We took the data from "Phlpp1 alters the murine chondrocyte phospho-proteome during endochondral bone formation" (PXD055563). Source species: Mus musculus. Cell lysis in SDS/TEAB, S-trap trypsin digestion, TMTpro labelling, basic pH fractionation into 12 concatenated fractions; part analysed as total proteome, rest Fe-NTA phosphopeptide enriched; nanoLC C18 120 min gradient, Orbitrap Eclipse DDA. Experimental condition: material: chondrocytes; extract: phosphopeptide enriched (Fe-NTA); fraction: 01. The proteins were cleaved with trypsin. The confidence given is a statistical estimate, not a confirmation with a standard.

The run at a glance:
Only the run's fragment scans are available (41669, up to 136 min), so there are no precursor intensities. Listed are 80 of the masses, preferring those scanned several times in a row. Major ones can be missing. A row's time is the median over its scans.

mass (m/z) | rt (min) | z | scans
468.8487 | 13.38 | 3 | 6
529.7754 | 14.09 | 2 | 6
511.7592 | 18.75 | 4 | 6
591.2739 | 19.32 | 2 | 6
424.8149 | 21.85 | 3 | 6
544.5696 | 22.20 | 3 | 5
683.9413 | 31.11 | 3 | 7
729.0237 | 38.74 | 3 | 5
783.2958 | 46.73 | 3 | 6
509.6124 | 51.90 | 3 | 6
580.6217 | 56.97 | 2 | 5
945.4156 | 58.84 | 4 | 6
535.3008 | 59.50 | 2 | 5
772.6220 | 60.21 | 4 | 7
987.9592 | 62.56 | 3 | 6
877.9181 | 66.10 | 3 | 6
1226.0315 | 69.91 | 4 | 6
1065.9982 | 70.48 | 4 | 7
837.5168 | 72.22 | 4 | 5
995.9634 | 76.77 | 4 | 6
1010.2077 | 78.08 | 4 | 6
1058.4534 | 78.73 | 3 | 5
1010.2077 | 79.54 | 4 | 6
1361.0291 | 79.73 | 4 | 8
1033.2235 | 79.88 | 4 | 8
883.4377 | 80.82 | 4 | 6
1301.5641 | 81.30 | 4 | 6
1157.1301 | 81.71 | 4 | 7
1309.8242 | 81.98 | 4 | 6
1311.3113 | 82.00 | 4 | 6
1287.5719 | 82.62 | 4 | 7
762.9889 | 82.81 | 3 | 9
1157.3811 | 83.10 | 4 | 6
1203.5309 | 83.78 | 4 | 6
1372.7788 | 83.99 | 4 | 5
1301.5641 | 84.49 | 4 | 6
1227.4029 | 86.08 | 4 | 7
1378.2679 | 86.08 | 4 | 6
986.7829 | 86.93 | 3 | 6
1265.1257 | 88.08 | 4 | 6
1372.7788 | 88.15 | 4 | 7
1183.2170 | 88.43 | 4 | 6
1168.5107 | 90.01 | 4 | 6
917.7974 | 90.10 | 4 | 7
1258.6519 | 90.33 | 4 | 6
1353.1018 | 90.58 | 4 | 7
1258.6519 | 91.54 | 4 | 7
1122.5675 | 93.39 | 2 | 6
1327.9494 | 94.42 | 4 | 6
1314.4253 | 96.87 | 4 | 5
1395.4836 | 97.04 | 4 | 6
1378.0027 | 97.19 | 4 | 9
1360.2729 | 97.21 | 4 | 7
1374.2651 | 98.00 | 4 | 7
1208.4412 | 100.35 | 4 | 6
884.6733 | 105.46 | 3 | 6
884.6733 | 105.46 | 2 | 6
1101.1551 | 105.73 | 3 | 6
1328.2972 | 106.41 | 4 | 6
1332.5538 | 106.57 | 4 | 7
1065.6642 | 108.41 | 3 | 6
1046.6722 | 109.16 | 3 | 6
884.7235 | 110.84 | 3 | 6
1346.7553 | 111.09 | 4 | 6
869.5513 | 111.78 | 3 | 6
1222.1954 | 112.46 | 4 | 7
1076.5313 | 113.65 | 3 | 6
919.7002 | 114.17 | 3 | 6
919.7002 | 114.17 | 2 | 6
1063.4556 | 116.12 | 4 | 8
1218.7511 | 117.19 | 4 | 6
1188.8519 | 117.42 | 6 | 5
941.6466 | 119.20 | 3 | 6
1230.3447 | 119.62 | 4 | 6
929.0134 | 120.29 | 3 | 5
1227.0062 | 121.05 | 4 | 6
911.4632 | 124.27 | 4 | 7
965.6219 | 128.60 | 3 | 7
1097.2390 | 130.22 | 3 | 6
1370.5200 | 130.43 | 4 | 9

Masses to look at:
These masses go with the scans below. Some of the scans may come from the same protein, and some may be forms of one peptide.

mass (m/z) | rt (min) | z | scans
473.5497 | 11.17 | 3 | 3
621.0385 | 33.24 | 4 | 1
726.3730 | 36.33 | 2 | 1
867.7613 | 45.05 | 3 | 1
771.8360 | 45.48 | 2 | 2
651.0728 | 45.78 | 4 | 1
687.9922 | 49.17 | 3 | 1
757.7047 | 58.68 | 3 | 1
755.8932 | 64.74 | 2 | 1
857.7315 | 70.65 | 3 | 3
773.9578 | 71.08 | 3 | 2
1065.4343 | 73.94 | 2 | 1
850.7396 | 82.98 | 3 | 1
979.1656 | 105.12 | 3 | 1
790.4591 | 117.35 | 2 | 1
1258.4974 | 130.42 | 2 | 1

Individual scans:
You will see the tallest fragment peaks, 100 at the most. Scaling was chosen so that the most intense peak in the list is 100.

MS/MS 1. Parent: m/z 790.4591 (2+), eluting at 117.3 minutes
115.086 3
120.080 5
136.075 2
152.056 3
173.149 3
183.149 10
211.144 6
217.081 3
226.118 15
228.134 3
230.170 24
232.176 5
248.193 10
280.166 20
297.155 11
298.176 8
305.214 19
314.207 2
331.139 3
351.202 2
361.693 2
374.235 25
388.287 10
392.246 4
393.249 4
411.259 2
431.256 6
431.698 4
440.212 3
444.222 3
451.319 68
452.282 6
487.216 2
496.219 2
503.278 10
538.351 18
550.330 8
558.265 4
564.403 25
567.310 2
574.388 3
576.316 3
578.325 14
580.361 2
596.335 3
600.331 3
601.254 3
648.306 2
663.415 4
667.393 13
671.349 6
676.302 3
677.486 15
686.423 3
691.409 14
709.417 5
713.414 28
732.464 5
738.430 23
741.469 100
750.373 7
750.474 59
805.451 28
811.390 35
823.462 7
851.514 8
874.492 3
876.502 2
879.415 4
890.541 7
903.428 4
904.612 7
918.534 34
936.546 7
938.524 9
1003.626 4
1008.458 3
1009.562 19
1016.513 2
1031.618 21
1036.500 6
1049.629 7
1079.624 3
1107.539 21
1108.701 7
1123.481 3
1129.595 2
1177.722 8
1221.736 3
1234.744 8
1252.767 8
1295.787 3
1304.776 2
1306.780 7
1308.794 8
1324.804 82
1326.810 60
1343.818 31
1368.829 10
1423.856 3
Annotated peaks:
741.469,precursor-H3PO4^2+
451.319,y1
918.534,b6-H3PO4
805.451,b5-H3PO4
564.403,y2
1031.618,b7-H3PO4
305.214,cleaved tag
677.486,y3
691.409,b4-H3PO4
578.325,b3-H3PO4
904.612,y5
1108.701,y7
431.256,b2-H3PO4
120.080,imm. F
903.428,b5
676.302,b3
1016.513,b6
648.306,a3
1129.595,b7
Best match: [+304.2071]-S[+79.9663]GFLNLIK[+304.2071] - secure
From: F-actin-uncapping protein LRRC16A (Carmil1, Q6EDY6)

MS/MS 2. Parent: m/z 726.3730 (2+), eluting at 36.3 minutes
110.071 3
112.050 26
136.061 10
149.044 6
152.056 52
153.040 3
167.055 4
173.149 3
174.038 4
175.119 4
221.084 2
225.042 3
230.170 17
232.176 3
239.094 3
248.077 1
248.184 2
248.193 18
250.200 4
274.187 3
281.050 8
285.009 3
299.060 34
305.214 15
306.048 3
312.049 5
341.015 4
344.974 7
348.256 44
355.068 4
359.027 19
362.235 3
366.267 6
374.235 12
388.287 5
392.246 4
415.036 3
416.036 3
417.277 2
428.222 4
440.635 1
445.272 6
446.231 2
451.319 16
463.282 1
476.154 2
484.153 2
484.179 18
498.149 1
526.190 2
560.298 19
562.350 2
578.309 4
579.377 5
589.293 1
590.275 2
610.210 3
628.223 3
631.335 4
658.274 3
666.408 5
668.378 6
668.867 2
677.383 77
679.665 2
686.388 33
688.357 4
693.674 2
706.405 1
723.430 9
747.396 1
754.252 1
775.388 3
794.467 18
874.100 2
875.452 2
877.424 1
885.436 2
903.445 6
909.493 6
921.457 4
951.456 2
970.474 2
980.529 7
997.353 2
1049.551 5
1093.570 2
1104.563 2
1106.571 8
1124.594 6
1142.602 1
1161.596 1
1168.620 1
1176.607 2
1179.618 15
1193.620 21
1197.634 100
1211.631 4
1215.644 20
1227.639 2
Annotated peaks:
677.383,precursor-H3PO4^2+
560.298,b3-H3PO4
794.467,y5
451.319,y1
305.214,cleaved tag
723.430,y4
980.529,y7
903.445,b7-H3PO4
909.493,y6
445.272,b2-H3PO4
666.408,y3
579.377,y2
688.357,b5-H3PO4
631.335,b4-H3PO4
775.388,b6-H3PO4
658.274,b3
562.350,y2-NH3
706.405,y4-NH3
Best match: [+304.2071]-S[+79.9663]ADAGSQK[+304.2071] - secure
From: Triple functional domain protein (Trio, Q0KL02)

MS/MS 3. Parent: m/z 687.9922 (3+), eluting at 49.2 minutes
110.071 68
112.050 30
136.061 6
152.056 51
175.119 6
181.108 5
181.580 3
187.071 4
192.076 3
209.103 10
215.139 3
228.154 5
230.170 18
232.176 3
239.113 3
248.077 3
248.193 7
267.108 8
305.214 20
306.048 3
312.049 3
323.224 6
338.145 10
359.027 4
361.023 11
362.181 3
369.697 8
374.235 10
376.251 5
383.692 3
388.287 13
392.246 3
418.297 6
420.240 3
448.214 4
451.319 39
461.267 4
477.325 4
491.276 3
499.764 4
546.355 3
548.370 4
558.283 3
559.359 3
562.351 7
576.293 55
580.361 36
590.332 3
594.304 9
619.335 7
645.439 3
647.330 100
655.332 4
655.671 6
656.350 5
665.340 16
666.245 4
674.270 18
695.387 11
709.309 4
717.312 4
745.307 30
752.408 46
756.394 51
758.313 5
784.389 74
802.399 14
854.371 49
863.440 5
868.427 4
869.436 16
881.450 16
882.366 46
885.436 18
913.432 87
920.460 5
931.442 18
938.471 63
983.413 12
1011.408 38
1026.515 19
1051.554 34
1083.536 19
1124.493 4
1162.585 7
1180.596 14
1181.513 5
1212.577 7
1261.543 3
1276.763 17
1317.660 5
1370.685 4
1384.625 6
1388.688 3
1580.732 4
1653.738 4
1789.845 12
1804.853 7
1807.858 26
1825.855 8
Annotated peaks:
647.330,b4-H3PO4
913.432,b6-H3PO4
784.389,b5-H3PO4
110.071,imm. H
938.471,y6
576.293,b3-H3PO4
854.371,a5
752.408,y4
882.366,b5
451.319,y1
1011.408,b6
580.361,y2
1051.554,y7
745.307,b4
305.214,cleaved tag
1026.515,b7-H3PO4
1083.536,b8-H3PO4
674.270,b3
881.450,y5
1180.596,y8
983.413,a6
695.387,y3
338.145,internal-AHE
209.103,internal-AH
267.108,internal-HE
1162.585,y8-H2O
562.351,y2-H2O
1212.577,b9-H3PO4
1384.625,b11-H3PO4
655.671,precursor-H3PO4^3+ isotope
863.440,y5-H2O
1317.660,y9
1181.513,b8
920.460,y6-H2O
181.108,internal-AH-CO
717.312,a4
187.071,internal-DA
1124.493,b7
655.332,precursor-H3PO4^3+
461.267,b2-H3PO4
1370.685,y10-H2O
392.246,b1
1388.688,y10
239.113,internal-HE-CO
Best match: [+304.2071]-SS[+79.9663]DAHELGEGDEK[+304.2071] - probable / [+304.2071]-S[+79.9663]SDAHELGEGDEK[+304.2071] - outside chance
The doubt is over which residue is modified.
From: F-actin-uncapping protein LRRC16A (Carmil1, Q6EDY6)

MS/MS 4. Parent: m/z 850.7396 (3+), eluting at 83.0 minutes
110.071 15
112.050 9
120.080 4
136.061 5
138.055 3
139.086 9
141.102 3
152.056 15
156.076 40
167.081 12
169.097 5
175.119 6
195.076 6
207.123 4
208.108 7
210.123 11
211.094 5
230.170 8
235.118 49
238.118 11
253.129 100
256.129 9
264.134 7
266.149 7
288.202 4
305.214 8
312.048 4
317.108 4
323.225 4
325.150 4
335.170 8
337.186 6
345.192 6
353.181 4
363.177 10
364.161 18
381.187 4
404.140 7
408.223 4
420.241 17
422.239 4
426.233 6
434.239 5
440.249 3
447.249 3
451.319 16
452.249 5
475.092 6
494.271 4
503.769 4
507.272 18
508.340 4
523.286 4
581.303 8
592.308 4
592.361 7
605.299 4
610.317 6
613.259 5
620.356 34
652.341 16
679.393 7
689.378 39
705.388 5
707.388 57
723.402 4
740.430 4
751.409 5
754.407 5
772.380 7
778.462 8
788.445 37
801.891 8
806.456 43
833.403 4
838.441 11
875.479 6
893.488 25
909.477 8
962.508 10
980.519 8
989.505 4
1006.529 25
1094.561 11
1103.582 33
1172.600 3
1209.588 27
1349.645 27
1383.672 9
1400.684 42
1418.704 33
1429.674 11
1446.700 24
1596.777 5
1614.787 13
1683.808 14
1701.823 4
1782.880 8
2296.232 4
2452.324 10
Annotated peaks:
253.129,y2
707.388,b4
235.118,y2-H2O
806.456,b5
156.076,y1
689.378,b4-H2O
788.445,b5-H2O
620.356,b3
1103.582,y11
1349.645,b11-H3PO4
1209.588,b9
893.488,b6
1006.529,y10
1446.700,b12-H3PO4
507.272,b2
364.161,y3-NH3
420.241,b1
652.341,y6
110.071,imm. H
1614.787,b14-H3PO4
838.441,y8
1094.561,b8
238.118,internal-PAS-H2O
363.177,y3-H2O
962.508,b7-H2O
256.129,internal-PAS
778.462,a5
581.303,y5
305.214,cleaved tag
980.519,b7
909.477,y9
404.140,internal-SSND
592.361,a3
679.393,a4
266.149,internal-PPA
875.479,b6-H2O
426.233,internal-SLQP
169.097,internal-PA
452.249,internal-PPASV
751.409,y7
381.187,y3
317.108,internal-SND
523.286,internal-PPASVA
1701.823,b15-H3PO4
989.505,y10-NH3
494.271,y4
353.181,internal-PPAS
503.769,y10^2+
141.102,internal-PA-CO
1172.600,y12-H3PO4
Best match: [+304.2071]-DSLSVSSNDAS[+79.9663]PPASVASLQPH - secure
From: Triple functional domain protein (Trio, Q0KL02)

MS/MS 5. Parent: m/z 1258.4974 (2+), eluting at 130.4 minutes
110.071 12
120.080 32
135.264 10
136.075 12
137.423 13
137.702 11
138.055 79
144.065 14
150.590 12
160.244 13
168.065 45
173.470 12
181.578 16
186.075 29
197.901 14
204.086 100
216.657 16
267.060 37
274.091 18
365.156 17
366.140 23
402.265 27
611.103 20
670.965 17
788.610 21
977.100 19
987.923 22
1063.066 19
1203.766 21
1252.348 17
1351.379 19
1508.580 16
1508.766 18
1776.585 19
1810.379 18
Annotated peaks: no assignments
Best match: none found

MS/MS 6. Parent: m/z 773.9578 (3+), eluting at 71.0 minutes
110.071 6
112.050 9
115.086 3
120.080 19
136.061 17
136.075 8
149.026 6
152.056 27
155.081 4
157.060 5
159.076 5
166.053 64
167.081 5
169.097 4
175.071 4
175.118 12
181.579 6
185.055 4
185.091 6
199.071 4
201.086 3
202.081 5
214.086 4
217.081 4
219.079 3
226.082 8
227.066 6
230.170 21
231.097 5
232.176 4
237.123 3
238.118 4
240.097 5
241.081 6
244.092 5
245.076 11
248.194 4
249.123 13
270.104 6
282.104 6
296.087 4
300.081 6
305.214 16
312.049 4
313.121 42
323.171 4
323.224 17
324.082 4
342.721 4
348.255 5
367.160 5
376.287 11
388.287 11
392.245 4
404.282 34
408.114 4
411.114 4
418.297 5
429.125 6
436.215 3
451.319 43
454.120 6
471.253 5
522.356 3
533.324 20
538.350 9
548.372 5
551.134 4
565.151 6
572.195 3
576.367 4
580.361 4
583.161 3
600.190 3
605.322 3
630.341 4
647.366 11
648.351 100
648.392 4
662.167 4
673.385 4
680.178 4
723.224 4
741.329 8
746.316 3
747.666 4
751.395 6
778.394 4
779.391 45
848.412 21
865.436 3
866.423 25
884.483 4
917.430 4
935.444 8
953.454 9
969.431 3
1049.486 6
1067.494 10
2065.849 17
Annotated peaks:
648.351,b3
166.053,y1
779.391,b4
313.121,y2
404.282,b1
866.423,b5
848.412,b5-H2O
533.324,b2
120.080,imm. F
305.214,cleaved tag
249.123,y2-CH4SO
376.287,a1
245.076,internal-EN[+0.9840]
935.444,b6-H3PO4
1049.486,b7-H3PO4
751.395,a4
227.066,internal-EN[+0.9840]-H2O
244.092,internal-QD
630.341,b3-H2O
217.081,internal-EN[+0.9840]-CO
219.079,internal-MS
Best match: [+304.2071]-VEN[+0.9840]MSS[+79.9663]NQDGNDSDEFM[+15.9949] - uncertain
From: Coiled-coil domain-containing protein 25 (Ccdc25, Q78PG9), if the peptide is right

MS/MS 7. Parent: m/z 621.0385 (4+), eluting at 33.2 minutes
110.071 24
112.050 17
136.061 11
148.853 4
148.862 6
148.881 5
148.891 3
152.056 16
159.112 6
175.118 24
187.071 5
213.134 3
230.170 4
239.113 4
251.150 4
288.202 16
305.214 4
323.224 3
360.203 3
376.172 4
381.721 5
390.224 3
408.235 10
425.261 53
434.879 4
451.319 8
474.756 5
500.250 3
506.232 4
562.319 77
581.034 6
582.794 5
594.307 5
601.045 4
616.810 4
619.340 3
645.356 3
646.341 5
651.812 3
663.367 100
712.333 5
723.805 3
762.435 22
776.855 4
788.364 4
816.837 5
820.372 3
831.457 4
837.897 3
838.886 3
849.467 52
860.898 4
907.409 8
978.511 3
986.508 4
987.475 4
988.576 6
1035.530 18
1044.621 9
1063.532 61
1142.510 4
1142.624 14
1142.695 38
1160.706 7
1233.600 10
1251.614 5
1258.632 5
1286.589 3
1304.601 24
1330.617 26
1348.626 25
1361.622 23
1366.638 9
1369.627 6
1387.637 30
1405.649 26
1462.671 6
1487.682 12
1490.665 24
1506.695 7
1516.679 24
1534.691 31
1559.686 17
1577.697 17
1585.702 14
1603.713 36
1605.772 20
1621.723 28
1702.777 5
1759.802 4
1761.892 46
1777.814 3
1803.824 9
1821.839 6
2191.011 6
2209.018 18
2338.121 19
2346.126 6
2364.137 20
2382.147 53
Annotated peaks:
663.367,y5
562.319,y4
1063.532,b6
425.261,y3
849.467,y7
1534.691,b11-H3PO4
1621.723,b12-H3PO4
1405.649,b10-H3PO4
1348.626,b9-H3PO4
110.071,imm. H
175.118,y1
762.435,y6
1035.530,y9
288.202,y2
408.235,y3-NH3
1233.600,b8-H3PO4
1821.839,b14-H3PO4
582.794,b7^2+
474.756,b5^2+
381.721,y6^2+
646.341,y5-NH3
187.071,internal-GE
816.837,b11^2+
305.214,cleaved tag
860.898,b13-H3PO4^2+
831.457,y7-H2O
376.172,internal-THH
251.150,internal-HI
239.113,internal-TH
645.356,y5-H2O
978.511,y8
723.805,b9^2+
213.134,y3^2+
360.203,b3^2+
Best match: [+304.2071]-REEQTDTS[+79.9663]DGESVTHHIR - probable
From: Guanine nucleotide-binding protein-like 1 (Gnl1, P36916)

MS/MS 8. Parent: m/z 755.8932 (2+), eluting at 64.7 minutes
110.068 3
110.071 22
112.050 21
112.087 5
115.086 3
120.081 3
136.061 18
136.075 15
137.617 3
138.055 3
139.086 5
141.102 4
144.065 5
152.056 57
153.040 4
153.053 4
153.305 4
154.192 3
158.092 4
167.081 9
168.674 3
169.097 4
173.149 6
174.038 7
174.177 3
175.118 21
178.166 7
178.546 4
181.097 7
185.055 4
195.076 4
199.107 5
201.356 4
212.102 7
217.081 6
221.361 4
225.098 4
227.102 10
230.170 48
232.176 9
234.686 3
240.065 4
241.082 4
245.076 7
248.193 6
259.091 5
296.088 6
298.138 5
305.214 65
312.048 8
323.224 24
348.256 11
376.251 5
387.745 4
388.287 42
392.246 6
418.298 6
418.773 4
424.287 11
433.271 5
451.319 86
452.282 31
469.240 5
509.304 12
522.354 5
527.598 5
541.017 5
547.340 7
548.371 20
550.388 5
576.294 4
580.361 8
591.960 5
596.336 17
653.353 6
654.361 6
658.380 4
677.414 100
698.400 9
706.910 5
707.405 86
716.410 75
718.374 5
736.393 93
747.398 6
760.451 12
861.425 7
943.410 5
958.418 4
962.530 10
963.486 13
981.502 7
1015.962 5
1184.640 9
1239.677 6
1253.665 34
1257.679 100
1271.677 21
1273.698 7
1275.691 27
Annotated peaks:
677.414,y3
736.393,b5-H3PO4
451.319,y1
305.214,cleaved tag
452.282,b1
596.336,b3
509.304,b2
760.451,y4-H3PO4
424.287,a1
580.361,y2
653.353,b4
706.910,precursor-H3PO4^2+
120.081,imm. F
Best match: [+304.2071]-FGSGT[+79.9663]PEK[+304.2071] - secure
From: F-actin-uncapping protein LRRC16A (Carmil1, Q6EDY6)

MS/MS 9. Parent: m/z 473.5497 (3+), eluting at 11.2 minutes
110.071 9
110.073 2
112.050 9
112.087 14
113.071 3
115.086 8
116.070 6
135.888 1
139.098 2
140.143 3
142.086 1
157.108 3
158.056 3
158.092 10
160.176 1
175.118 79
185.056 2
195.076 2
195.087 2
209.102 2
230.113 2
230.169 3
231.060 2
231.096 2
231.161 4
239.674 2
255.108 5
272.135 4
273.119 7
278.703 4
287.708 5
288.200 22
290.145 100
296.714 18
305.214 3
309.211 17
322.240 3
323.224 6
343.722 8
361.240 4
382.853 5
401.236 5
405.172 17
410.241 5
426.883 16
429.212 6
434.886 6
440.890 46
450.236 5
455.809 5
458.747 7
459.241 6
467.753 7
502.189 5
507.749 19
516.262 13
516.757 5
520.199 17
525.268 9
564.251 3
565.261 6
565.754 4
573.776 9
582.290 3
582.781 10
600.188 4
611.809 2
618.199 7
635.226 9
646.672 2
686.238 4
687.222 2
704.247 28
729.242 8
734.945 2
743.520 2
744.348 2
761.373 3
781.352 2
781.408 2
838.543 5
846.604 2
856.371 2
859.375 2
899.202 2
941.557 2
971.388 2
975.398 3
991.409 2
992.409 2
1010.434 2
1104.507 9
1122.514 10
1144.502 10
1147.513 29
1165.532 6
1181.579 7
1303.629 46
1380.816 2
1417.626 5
Annotated peaks:
290.145,y2
175.118,y1
440.890,precursor-H3PO4^3+
704.247,y6-H3PO4
309.211,b2^2+
405.172,y3
520.199,y4
112.087,imm. R-NH3
516.262,b6-H3PO4^2+
158.092,y1-NH3
573.776,b7-H3PO4^2+
635.226,y5
343.722,b3-H3PO4^2+
273.119,y2-NH3
458.747,b5-H3PO4^2+
618.199,y5-NH3
502.189,y4-H2O
401.236,b4-H3PO4^2+
231.161,b1^2+
272.135,y2-H2O
157.108,y1-H2O
305.214,cleaved tag
231.060,internal-DD
Best match: [+304.2071]-RRS[+79.9663]DDDDR - secure
From: Nuclear cap-binding protein subunit 1 (Ncbp1, Q3UYV9)

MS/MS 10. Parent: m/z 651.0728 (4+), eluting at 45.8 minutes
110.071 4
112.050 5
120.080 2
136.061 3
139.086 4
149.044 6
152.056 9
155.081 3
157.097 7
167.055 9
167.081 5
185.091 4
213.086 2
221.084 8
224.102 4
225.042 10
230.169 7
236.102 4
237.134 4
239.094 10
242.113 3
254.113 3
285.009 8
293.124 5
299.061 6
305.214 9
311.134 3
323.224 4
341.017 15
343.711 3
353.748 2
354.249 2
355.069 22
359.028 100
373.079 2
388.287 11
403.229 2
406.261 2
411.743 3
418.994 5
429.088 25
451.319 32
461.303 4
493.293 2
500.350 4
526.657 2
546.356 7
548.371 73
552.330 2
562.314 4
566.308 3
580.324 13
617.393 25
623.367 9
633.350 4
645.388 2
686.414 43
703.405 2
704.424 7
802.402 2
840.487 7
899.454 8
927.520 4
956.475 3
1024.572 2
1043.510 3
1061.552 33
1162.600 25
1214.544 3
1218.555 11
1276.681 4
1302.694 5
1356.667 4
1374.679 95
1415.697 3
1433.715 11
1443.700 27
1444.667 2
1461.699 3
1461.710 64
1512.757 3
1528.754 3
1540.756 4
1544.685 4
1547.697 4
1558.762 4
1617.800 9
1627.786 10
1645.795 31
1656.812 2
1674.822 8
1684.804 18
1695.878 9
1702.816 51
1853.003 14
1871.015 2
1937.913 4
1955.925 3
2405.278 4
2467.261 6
Annotated peaks:
1374.679,b10
548.371,y2
1461.710,b11
1702.816,b14
1061.552,b7
451.319,y1
1645.795,b13
1443.700,b11-H2O
617.393,y3-H3PO4
1162.600,b8
1684.804,b14-H2O
1433.715,a11
1627.786,b13-H2O
305.214,cleaved tag
1617.800,a13
899.454,y5
1674.822,a14
704.424,y4-H3PO4
157.097,internal-SP-CO
167.081,internal-SP-H2O
1558.762,b12
1356.667,b10-H2O
185.091,internal-SP
1540.756,b12-H2O
224.102,internal-PSG-H2O
956.475,y6
242.113,internal-PSG
155.081,internal-GP
1043.510,y7
1955.925,b17-H3PO4
703.405,b4-NH3
213.086,internal-PD
802.402,y4
406.261,b1
Best match: [+304.2071]-TASRPEDTPDSPSGPSS[+79.9663]PK[+304.2071] - probable
From: F-actin-uncapping protein LRRC16A (Carmil1, Q6EDY6)

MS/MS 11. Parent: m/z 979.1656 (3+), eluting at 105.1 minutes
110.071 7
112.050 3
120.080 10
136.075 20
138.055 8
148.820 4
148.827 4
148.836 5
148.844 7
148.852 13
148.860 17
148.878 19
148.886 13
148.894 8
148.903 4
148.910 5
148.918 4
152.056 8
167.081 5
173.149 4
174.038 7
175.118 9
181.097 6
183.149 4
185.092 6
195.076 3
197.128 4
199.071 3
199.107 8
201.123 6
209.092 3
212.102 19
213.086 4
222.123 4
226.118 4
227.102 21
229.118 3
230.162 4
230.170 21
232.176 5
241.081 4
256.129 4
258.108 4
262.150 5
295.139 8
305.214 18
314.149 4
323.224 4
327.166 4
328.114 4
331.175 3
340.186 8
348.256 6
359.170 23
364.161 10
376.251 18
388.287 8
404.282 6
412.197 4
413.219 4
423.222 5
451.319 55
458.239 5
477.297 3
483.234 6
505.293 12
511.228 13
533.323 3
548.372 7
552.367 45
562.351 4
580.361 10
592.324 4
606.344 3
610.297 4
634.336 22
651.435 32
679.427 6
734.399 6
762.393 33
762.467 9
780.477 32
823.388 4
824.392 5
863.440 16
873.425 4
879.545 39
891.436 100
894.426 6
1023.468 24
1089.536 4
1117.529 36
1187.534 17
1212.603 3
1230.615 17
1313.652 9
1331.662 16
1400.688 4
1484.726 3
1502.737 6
Annotated peaks:
891.436,b5
451.319,y1
552.367,y2
879.545,y5
1117.529,b7
762.393,b4
651.435,y3
780.477,y4
359.170,internal-PNF
634.336,b3
227.102,internal-EP
212.102,internal-PN
305.214,cleaved tag
376.251,b1
1230.615,b8
863.440,a5
1331.662,b9
505.293,b2
120.080,imm. F
762.467,y4-H2O
1313.652,b9-H2O
340.186,internal-PEL
199.107,internal-EP-CO
348.256,a1
734.399,a4
201.123,internal-VT
458.239,internal-PNFV
1089.536,a7
258.108,internal-EQ
1400.688,b10-H2O
873.425,b5-H2O
1212.603,b8-H2O
229.118,internal-VE
606.344,a3
477.297,a2
209.092,internal-EP-H2O
Best match: [+304.2071]-AEEQEPELTST[+79.9663]PNFVVEVTK[+304.2071] - favoured / [+304.2071]-AEEQEPELTS[+79.9663]TPNFVVEVTK[+304.2071] - outside chance
The doubt is over which residue is modified.
From: Complement component 1 Q subcomponent-binding protein, mitochondrial (C1qbp, Q8R5L1)

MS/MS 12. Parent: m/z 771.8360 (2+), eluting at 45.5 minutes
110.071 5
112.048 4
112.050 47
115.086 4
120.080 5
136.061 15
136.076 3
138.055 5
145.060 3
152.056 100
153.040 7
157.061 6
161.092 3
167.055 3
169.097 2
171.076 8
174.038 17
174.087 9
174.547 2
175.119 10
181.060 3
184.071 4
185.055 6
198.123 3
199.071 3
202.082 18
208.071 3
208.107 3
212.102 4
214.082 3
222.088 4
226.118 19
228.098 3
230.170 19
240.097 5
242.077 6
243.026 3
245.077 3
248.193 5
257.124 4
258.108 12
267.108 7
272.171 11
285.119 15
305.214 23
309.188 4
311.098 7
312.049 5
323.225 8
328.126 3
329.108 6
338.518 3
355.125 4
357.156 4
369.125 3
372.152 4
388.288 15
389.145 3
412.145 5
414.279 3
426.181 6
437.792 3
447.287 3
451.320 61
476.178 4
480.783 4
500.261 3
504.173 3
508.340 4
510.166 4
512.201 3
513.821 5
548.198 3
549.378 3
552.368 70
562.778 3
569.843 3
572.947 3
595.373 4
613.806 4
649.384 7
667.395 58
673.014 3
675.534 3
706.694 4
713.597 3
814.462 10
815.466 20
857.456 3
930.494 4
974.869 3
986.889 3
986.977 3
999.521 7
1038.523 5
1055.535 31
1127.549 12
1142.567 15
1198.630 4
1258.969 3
Annotated peaks:
451.320,y1
1055.535,y7
305.214,cleaved tag
1038.523,y7-NH3
120.080,imm. F
595.373,y3
508.340,y2
562.778,y8-H3PO4^2+
Best match: [+42.0106]-MFS[+79.9663]PPVS[+79.9663]SGK[+304.2071] - outside chance
From: Transcription factor 4 (Tcf4, Q60722), if the peptide is right

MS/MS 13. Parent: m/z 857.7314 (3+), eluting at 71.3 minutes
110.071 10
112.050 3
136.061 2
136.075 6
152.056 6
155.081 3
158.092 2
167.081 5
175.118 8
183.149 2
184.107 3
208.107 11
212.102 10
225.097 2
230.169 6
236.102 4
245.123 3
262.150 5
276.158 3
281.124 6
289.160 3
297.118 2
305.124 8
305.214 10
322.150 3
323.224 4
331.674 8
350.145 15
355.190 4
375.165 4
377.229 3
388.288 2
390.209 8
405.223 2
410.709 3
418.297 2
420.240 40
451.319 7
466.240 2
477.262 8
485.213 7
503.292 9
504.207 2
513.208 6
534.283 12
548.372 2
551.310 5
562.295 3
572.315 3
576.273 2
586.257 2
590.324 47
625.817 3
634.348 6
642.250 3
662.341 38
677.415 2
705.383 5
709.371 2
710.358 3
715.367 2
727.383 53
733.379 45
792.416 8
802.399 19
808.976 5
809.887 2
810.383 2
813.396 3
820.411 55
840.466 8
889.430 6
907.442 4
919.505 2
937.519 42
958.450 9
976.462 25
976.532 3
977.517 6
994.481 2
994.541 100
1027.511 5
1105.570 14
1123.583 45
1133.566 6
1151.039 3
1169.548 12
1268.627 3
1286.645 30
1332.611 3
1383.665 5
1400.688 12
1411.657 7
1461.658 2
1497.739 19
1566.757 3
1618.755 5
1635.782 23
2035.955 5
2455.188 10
Annotated peaks:
994.541,y9
727.383,y6
590.324,y5
1123.583,y10
733.379,b5
937.519,y8
420.240,b1
662.341,b4
1286.645,y11
976.462,b8-H3PO4
802.399,b6-H3PO4
1497.739,y13
1105.570,y10-H2O
1400.688,y12
534.283,b3
212.102,internal-PN
305.214,cleaved tag
110.071,imm. H
503.292,y4
390.209,y3
477.262,b2
840.466,y7
175.118,y1
634.348,a4
136.075,imm. Y
889.430,b7-H3PO4
977.517,y9-NH3
1383.665,y12-NH3
262.150,y2
705.383,a5
355.190,y6-H2O^2+
375.165,internal-PNY
155.081,internal-GP
1566.757,y14-H2O
245.123,y2-NH3
710.358,y6-NH3
572.315,y5-H2O
1268.627,y11-H2O
184.107,internal-PN-CO
562.295,y10^2+
976.532,y9-H2O
919.505,y8-H2O
709.371,y6-H2O
405.223,internal-GPLH
504.207,internal-PNYE
225.097,internal-HS
715.367,b5-H2O
158.092,y1-NH3
466.240,internal-HSLQ
Best match: [+304.2071]-N[+0.9840]GGQAS[+79.9663]SSPNYEGPLHSLQSR - probable
From: Transcription factor 4 (Tcf4, Q60722)

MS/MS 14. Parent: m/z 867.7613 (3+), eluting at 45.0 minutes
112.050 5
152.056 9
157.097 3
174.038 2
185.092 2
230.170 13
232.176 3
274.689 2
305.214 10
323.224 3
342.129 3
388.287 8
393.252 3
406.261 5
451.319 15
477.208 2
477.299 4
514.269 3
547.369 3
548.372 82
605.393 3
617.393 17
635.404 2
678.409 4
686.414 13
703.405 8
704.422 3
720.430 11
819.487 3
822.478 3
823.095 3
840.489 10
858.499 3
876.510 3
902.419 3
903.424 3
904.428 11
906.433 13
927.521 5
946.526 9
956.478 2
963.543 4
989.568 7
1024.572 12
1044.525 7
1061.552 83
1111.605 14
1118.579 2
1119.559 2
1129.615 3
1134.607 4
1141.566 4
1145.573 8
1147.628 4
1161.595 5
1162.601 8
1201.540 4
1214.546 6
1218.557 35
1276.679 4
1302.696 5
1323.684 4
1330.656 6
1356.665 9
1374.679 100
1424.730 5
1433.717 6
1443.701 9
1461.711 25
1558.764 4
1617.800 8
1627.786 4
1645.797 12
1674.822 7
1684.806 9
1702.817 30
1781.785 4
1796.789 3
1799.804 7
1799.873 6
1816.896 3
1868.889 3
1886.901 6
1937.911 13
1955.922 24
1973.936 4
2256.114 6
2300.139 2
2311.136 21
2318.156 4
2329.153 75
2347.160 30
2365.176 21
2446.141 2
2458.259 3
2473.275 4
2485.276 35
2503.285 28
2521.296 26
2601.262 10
Same neutral mass as scan 10, at another charge. The peaks in common include that scan's b10, b11, b12, b13, b14, y1, y2 and y6.
Annotated peaks:
1374.679,b10
1061.552,b7
548.372,y2
1702.817,b14
1461.711,b11
1955.922,b17-H3PO4
617.393,y3-H3PO4
451.319,y1
1645.797,b13
720.430,b4
305.214,cleaved tag
2601.262,precursor
1356.665,b10-H2O
946.526,b6
1684.806,b14-H2O
1443.701,b11-H2O
1617.800,a13
1162.601,b8
703.405,b4-NH3
1145.573,b8-NH3
1044.525,b7-NH3
1674.822,a14
1799.873,b15
1433.717,a11
1886.901,b16
406.261,b1
1558.764,b12
477.299,b2
1134.607,a8
1627.786,b13-H2O
1129.615,y9-H3PO4
1868.889,b16-H2O
704.422,y4-H3PO4
858.499,y6-H3PO4
342.129,internal-PED
157.097,internal-SP-CO
956.478,y6
274.689,y2^2+
185.092,internal-SP
Best match: [+304.2071]-TASRPEDTPDSPSGPSS[+79.9663]PK[+304.2071] - favoured / [+304.2071]-TASRPEDTPDSPSGPS[+79.9663]SPK[+304.2071] - outside chance / [+304.2071]-TASRPEDTPDSPS[+79.9663]GPSSPK[+304.2071] - outside chance
The doubt is over which residue is modified.
From: F-actin-uncapping protein LRRC16A (Carmil1, Q6EDY6)

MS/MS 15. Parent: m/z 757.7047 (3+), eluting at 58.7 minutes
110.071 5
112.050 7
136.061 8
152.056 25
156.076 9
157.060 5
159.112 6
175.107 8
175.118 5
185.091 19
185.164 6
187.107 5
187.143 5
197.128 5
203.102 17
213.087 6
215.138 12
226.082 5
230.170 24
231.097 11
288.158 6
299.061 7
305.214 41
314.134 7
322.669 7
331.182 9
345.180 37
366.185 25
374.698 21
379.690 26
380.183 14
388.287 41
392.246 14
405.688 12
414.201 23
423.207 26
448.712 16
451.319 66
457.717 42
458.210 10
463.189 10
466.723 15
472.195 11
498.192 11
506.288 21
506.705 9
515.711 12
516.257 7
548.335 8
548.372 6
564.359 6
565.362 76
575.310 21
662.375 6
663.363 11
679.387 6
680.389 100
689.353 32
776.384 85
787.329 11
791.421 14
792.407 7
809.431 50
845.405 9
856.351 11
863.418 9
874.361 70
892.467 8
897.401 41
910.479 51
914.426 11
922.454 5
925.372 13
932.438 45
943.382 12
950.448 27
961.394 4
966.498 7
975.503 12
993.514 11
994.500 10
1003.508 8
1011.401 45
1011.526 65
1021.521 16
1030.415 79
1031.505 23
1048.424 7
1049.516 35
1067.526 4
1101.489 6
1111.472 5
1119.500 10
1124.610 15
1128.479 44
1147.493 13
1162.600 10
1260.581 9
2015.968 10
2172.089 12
Annotated peaks:
680.389,y3
776.384,b5-H3PO4
1030.415,b7-H2O
565.362,y2
874.361,b5
451.319,y1
1011.526,y6
910.479,y5
809.431,y4
305.214,cleaved tag
1049.516,b8-H3PO4
689.353,b4-H3PO4
950.448,b7-H3PO4
506.288,b2
575.310,b3-H3PO4
185.091,internal-TT-H2O
203.102,internal-TT
1124.610,y7
392.246,b1
791.421,y4-H2O
1147.493,b8
215.138,internal-IT
943.382,b6-H2O
663.363,y3-NH3
993.514,y6-H2O
787.329,b4
231.097,internal-TE
856.351,b5-H2O
1162.600,b9-H3PO4
994.500,y6-NH3
1119.500,a8
863.418,b6-H3PO4
1260.581,b9
175.107,internal-TT-CO
548.335,y2-NH3
892.467,y5-H2O
792.407,y4-NH3
1048.424,b7
662.375,y3-H2O
213.087,internal-TE-H2O
159.112,internal-SV-CO
187.107,internal-SV
197.128,internal-IT-H2O
187.143,internal-IT-CO
961.394,b6
Best match: [+304.2071]-SNS[+79.9663]NSSSVITTEDNK[+304.2071] - secure
From: Filamin A-interacting protein 1-like (Filip1l, Q6P6L0)

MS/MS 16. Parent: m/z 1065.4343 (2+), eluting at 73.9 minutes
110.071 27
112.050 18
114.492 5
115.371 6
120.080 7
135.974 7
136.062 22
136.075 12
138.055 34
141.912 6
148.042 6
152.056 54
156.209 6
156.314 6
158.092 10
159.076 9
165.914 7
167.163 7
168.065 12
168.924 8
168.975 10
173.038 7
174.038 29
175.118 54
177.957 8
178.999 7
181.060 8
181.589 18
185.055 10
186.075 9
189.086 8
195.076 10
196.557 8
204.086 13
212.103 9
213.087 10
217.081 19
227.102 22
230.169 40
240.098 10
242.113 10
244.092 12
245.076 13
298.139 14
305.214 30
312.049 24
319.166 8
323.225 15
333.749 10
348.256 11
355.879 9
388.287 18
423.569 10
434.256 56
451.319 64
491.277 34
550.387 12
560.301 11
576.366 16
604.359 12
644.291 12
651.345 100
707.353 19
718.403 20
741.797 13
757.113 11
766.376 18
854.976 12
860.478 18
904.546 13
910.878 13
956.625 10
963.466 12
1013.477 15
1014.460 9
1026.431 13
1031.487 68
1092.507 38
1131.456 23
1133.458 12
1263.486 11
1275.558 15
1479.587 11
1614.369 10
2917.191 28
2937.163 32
Annotated peaks: no assignments
Best match: unknown

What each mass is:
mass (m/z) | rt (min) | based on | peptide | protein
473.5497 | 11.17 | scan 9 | [+304.2071]-RRS[+79.9663]DDDDR | Ncbp1
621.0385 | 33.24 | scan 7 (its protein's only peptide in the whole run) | [+304.2071]-REEQTDTS[+79.9663]DGESVTHHIR | Gnl1 (rests on one peptide)
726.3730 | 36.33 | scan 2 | [+304.2071]-S[+79.9663]ADAGSQK[+304.2071] | Trio
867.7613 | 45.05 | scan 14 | [+304.2071]-TASRPEDTPDSPSGPSS[+79.9663]PK[+304.2071] (site uncertain) | Carmil1
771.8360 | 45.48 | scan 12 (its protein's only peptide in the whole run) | [+42.0106]-MFS[+79.9663]PPVS[+79.9663]SGK[+304.2071] (only a guess) | Tcf4, if the peptide is right (rests on one peptide)
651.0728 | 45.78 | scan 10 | [+304.2071]-TASRPEDTPDSPSGPSS[+79.9663]PK[+304.2071] | Carmil1
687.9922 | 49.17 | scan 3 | [+304.2071]-SS[+79.9663]DAHELGEGDEK[+304.2071] (site uncertain) | Carmil1
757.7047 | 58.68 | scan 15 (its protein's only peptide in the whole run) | [+304.2071]-SNS[+79.9663]NSSSVITTEDNK[+304.2071] | Filip1l (rests on one peptide)
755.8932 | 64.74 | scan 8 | [+304.2071]-FGSGT[+79.9663]PEK[+304.2071] | Carmil1
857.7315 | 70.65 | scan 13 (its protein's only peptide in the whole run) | [+304.2071]-N[+0.9840]GGQAS[+79.9663]SSPNYEGPLHSLQSR | Tcf4 (rests on one peptide)
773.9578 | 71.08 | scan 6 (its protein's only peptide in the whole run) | [+304.2071]-VEN[+0.9840]MSS[+79.9663]NQDGNDSDEFM[+15.9949] (uncertain) | Ccdc25, if the peptide is right (rests on one peptide)
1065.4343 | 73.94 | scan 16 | unassigned | -
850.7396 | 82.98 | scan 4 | [+304.2071]-DSLSVSSNDAS[+79.9663]PPASVASLQPH | Trio
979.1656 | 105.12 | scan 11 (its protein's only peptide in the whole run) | [+304.2071]-AEEQEPELTST[+79.9663]PNFVVEVTK[+304.2071] (site uncertain) | C1qbp (rests on one peptide)
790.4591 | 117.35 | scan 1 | [+304.2071]-S[+79.9663]GFLNLIK[+304.2071] | Carmil1
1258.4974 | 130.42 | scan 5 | unassigned | -

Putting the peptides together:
- Scans 1, 3, 8, 10 and 14: 4 peptides of F-actin-uncapping protein LRRC16A (Carmil1, Q6EDY6). These scans cover residues 1050-1062, 1070-1077, 1225-1232 and 1279-1297 of its 1374 residues.
- Scans 2 and 4: 2 peptides of Triple functional domain protein (Trio, Q0KL02). These scans cover residues 1735-1756 and 1809-1816 of its 3102 residues.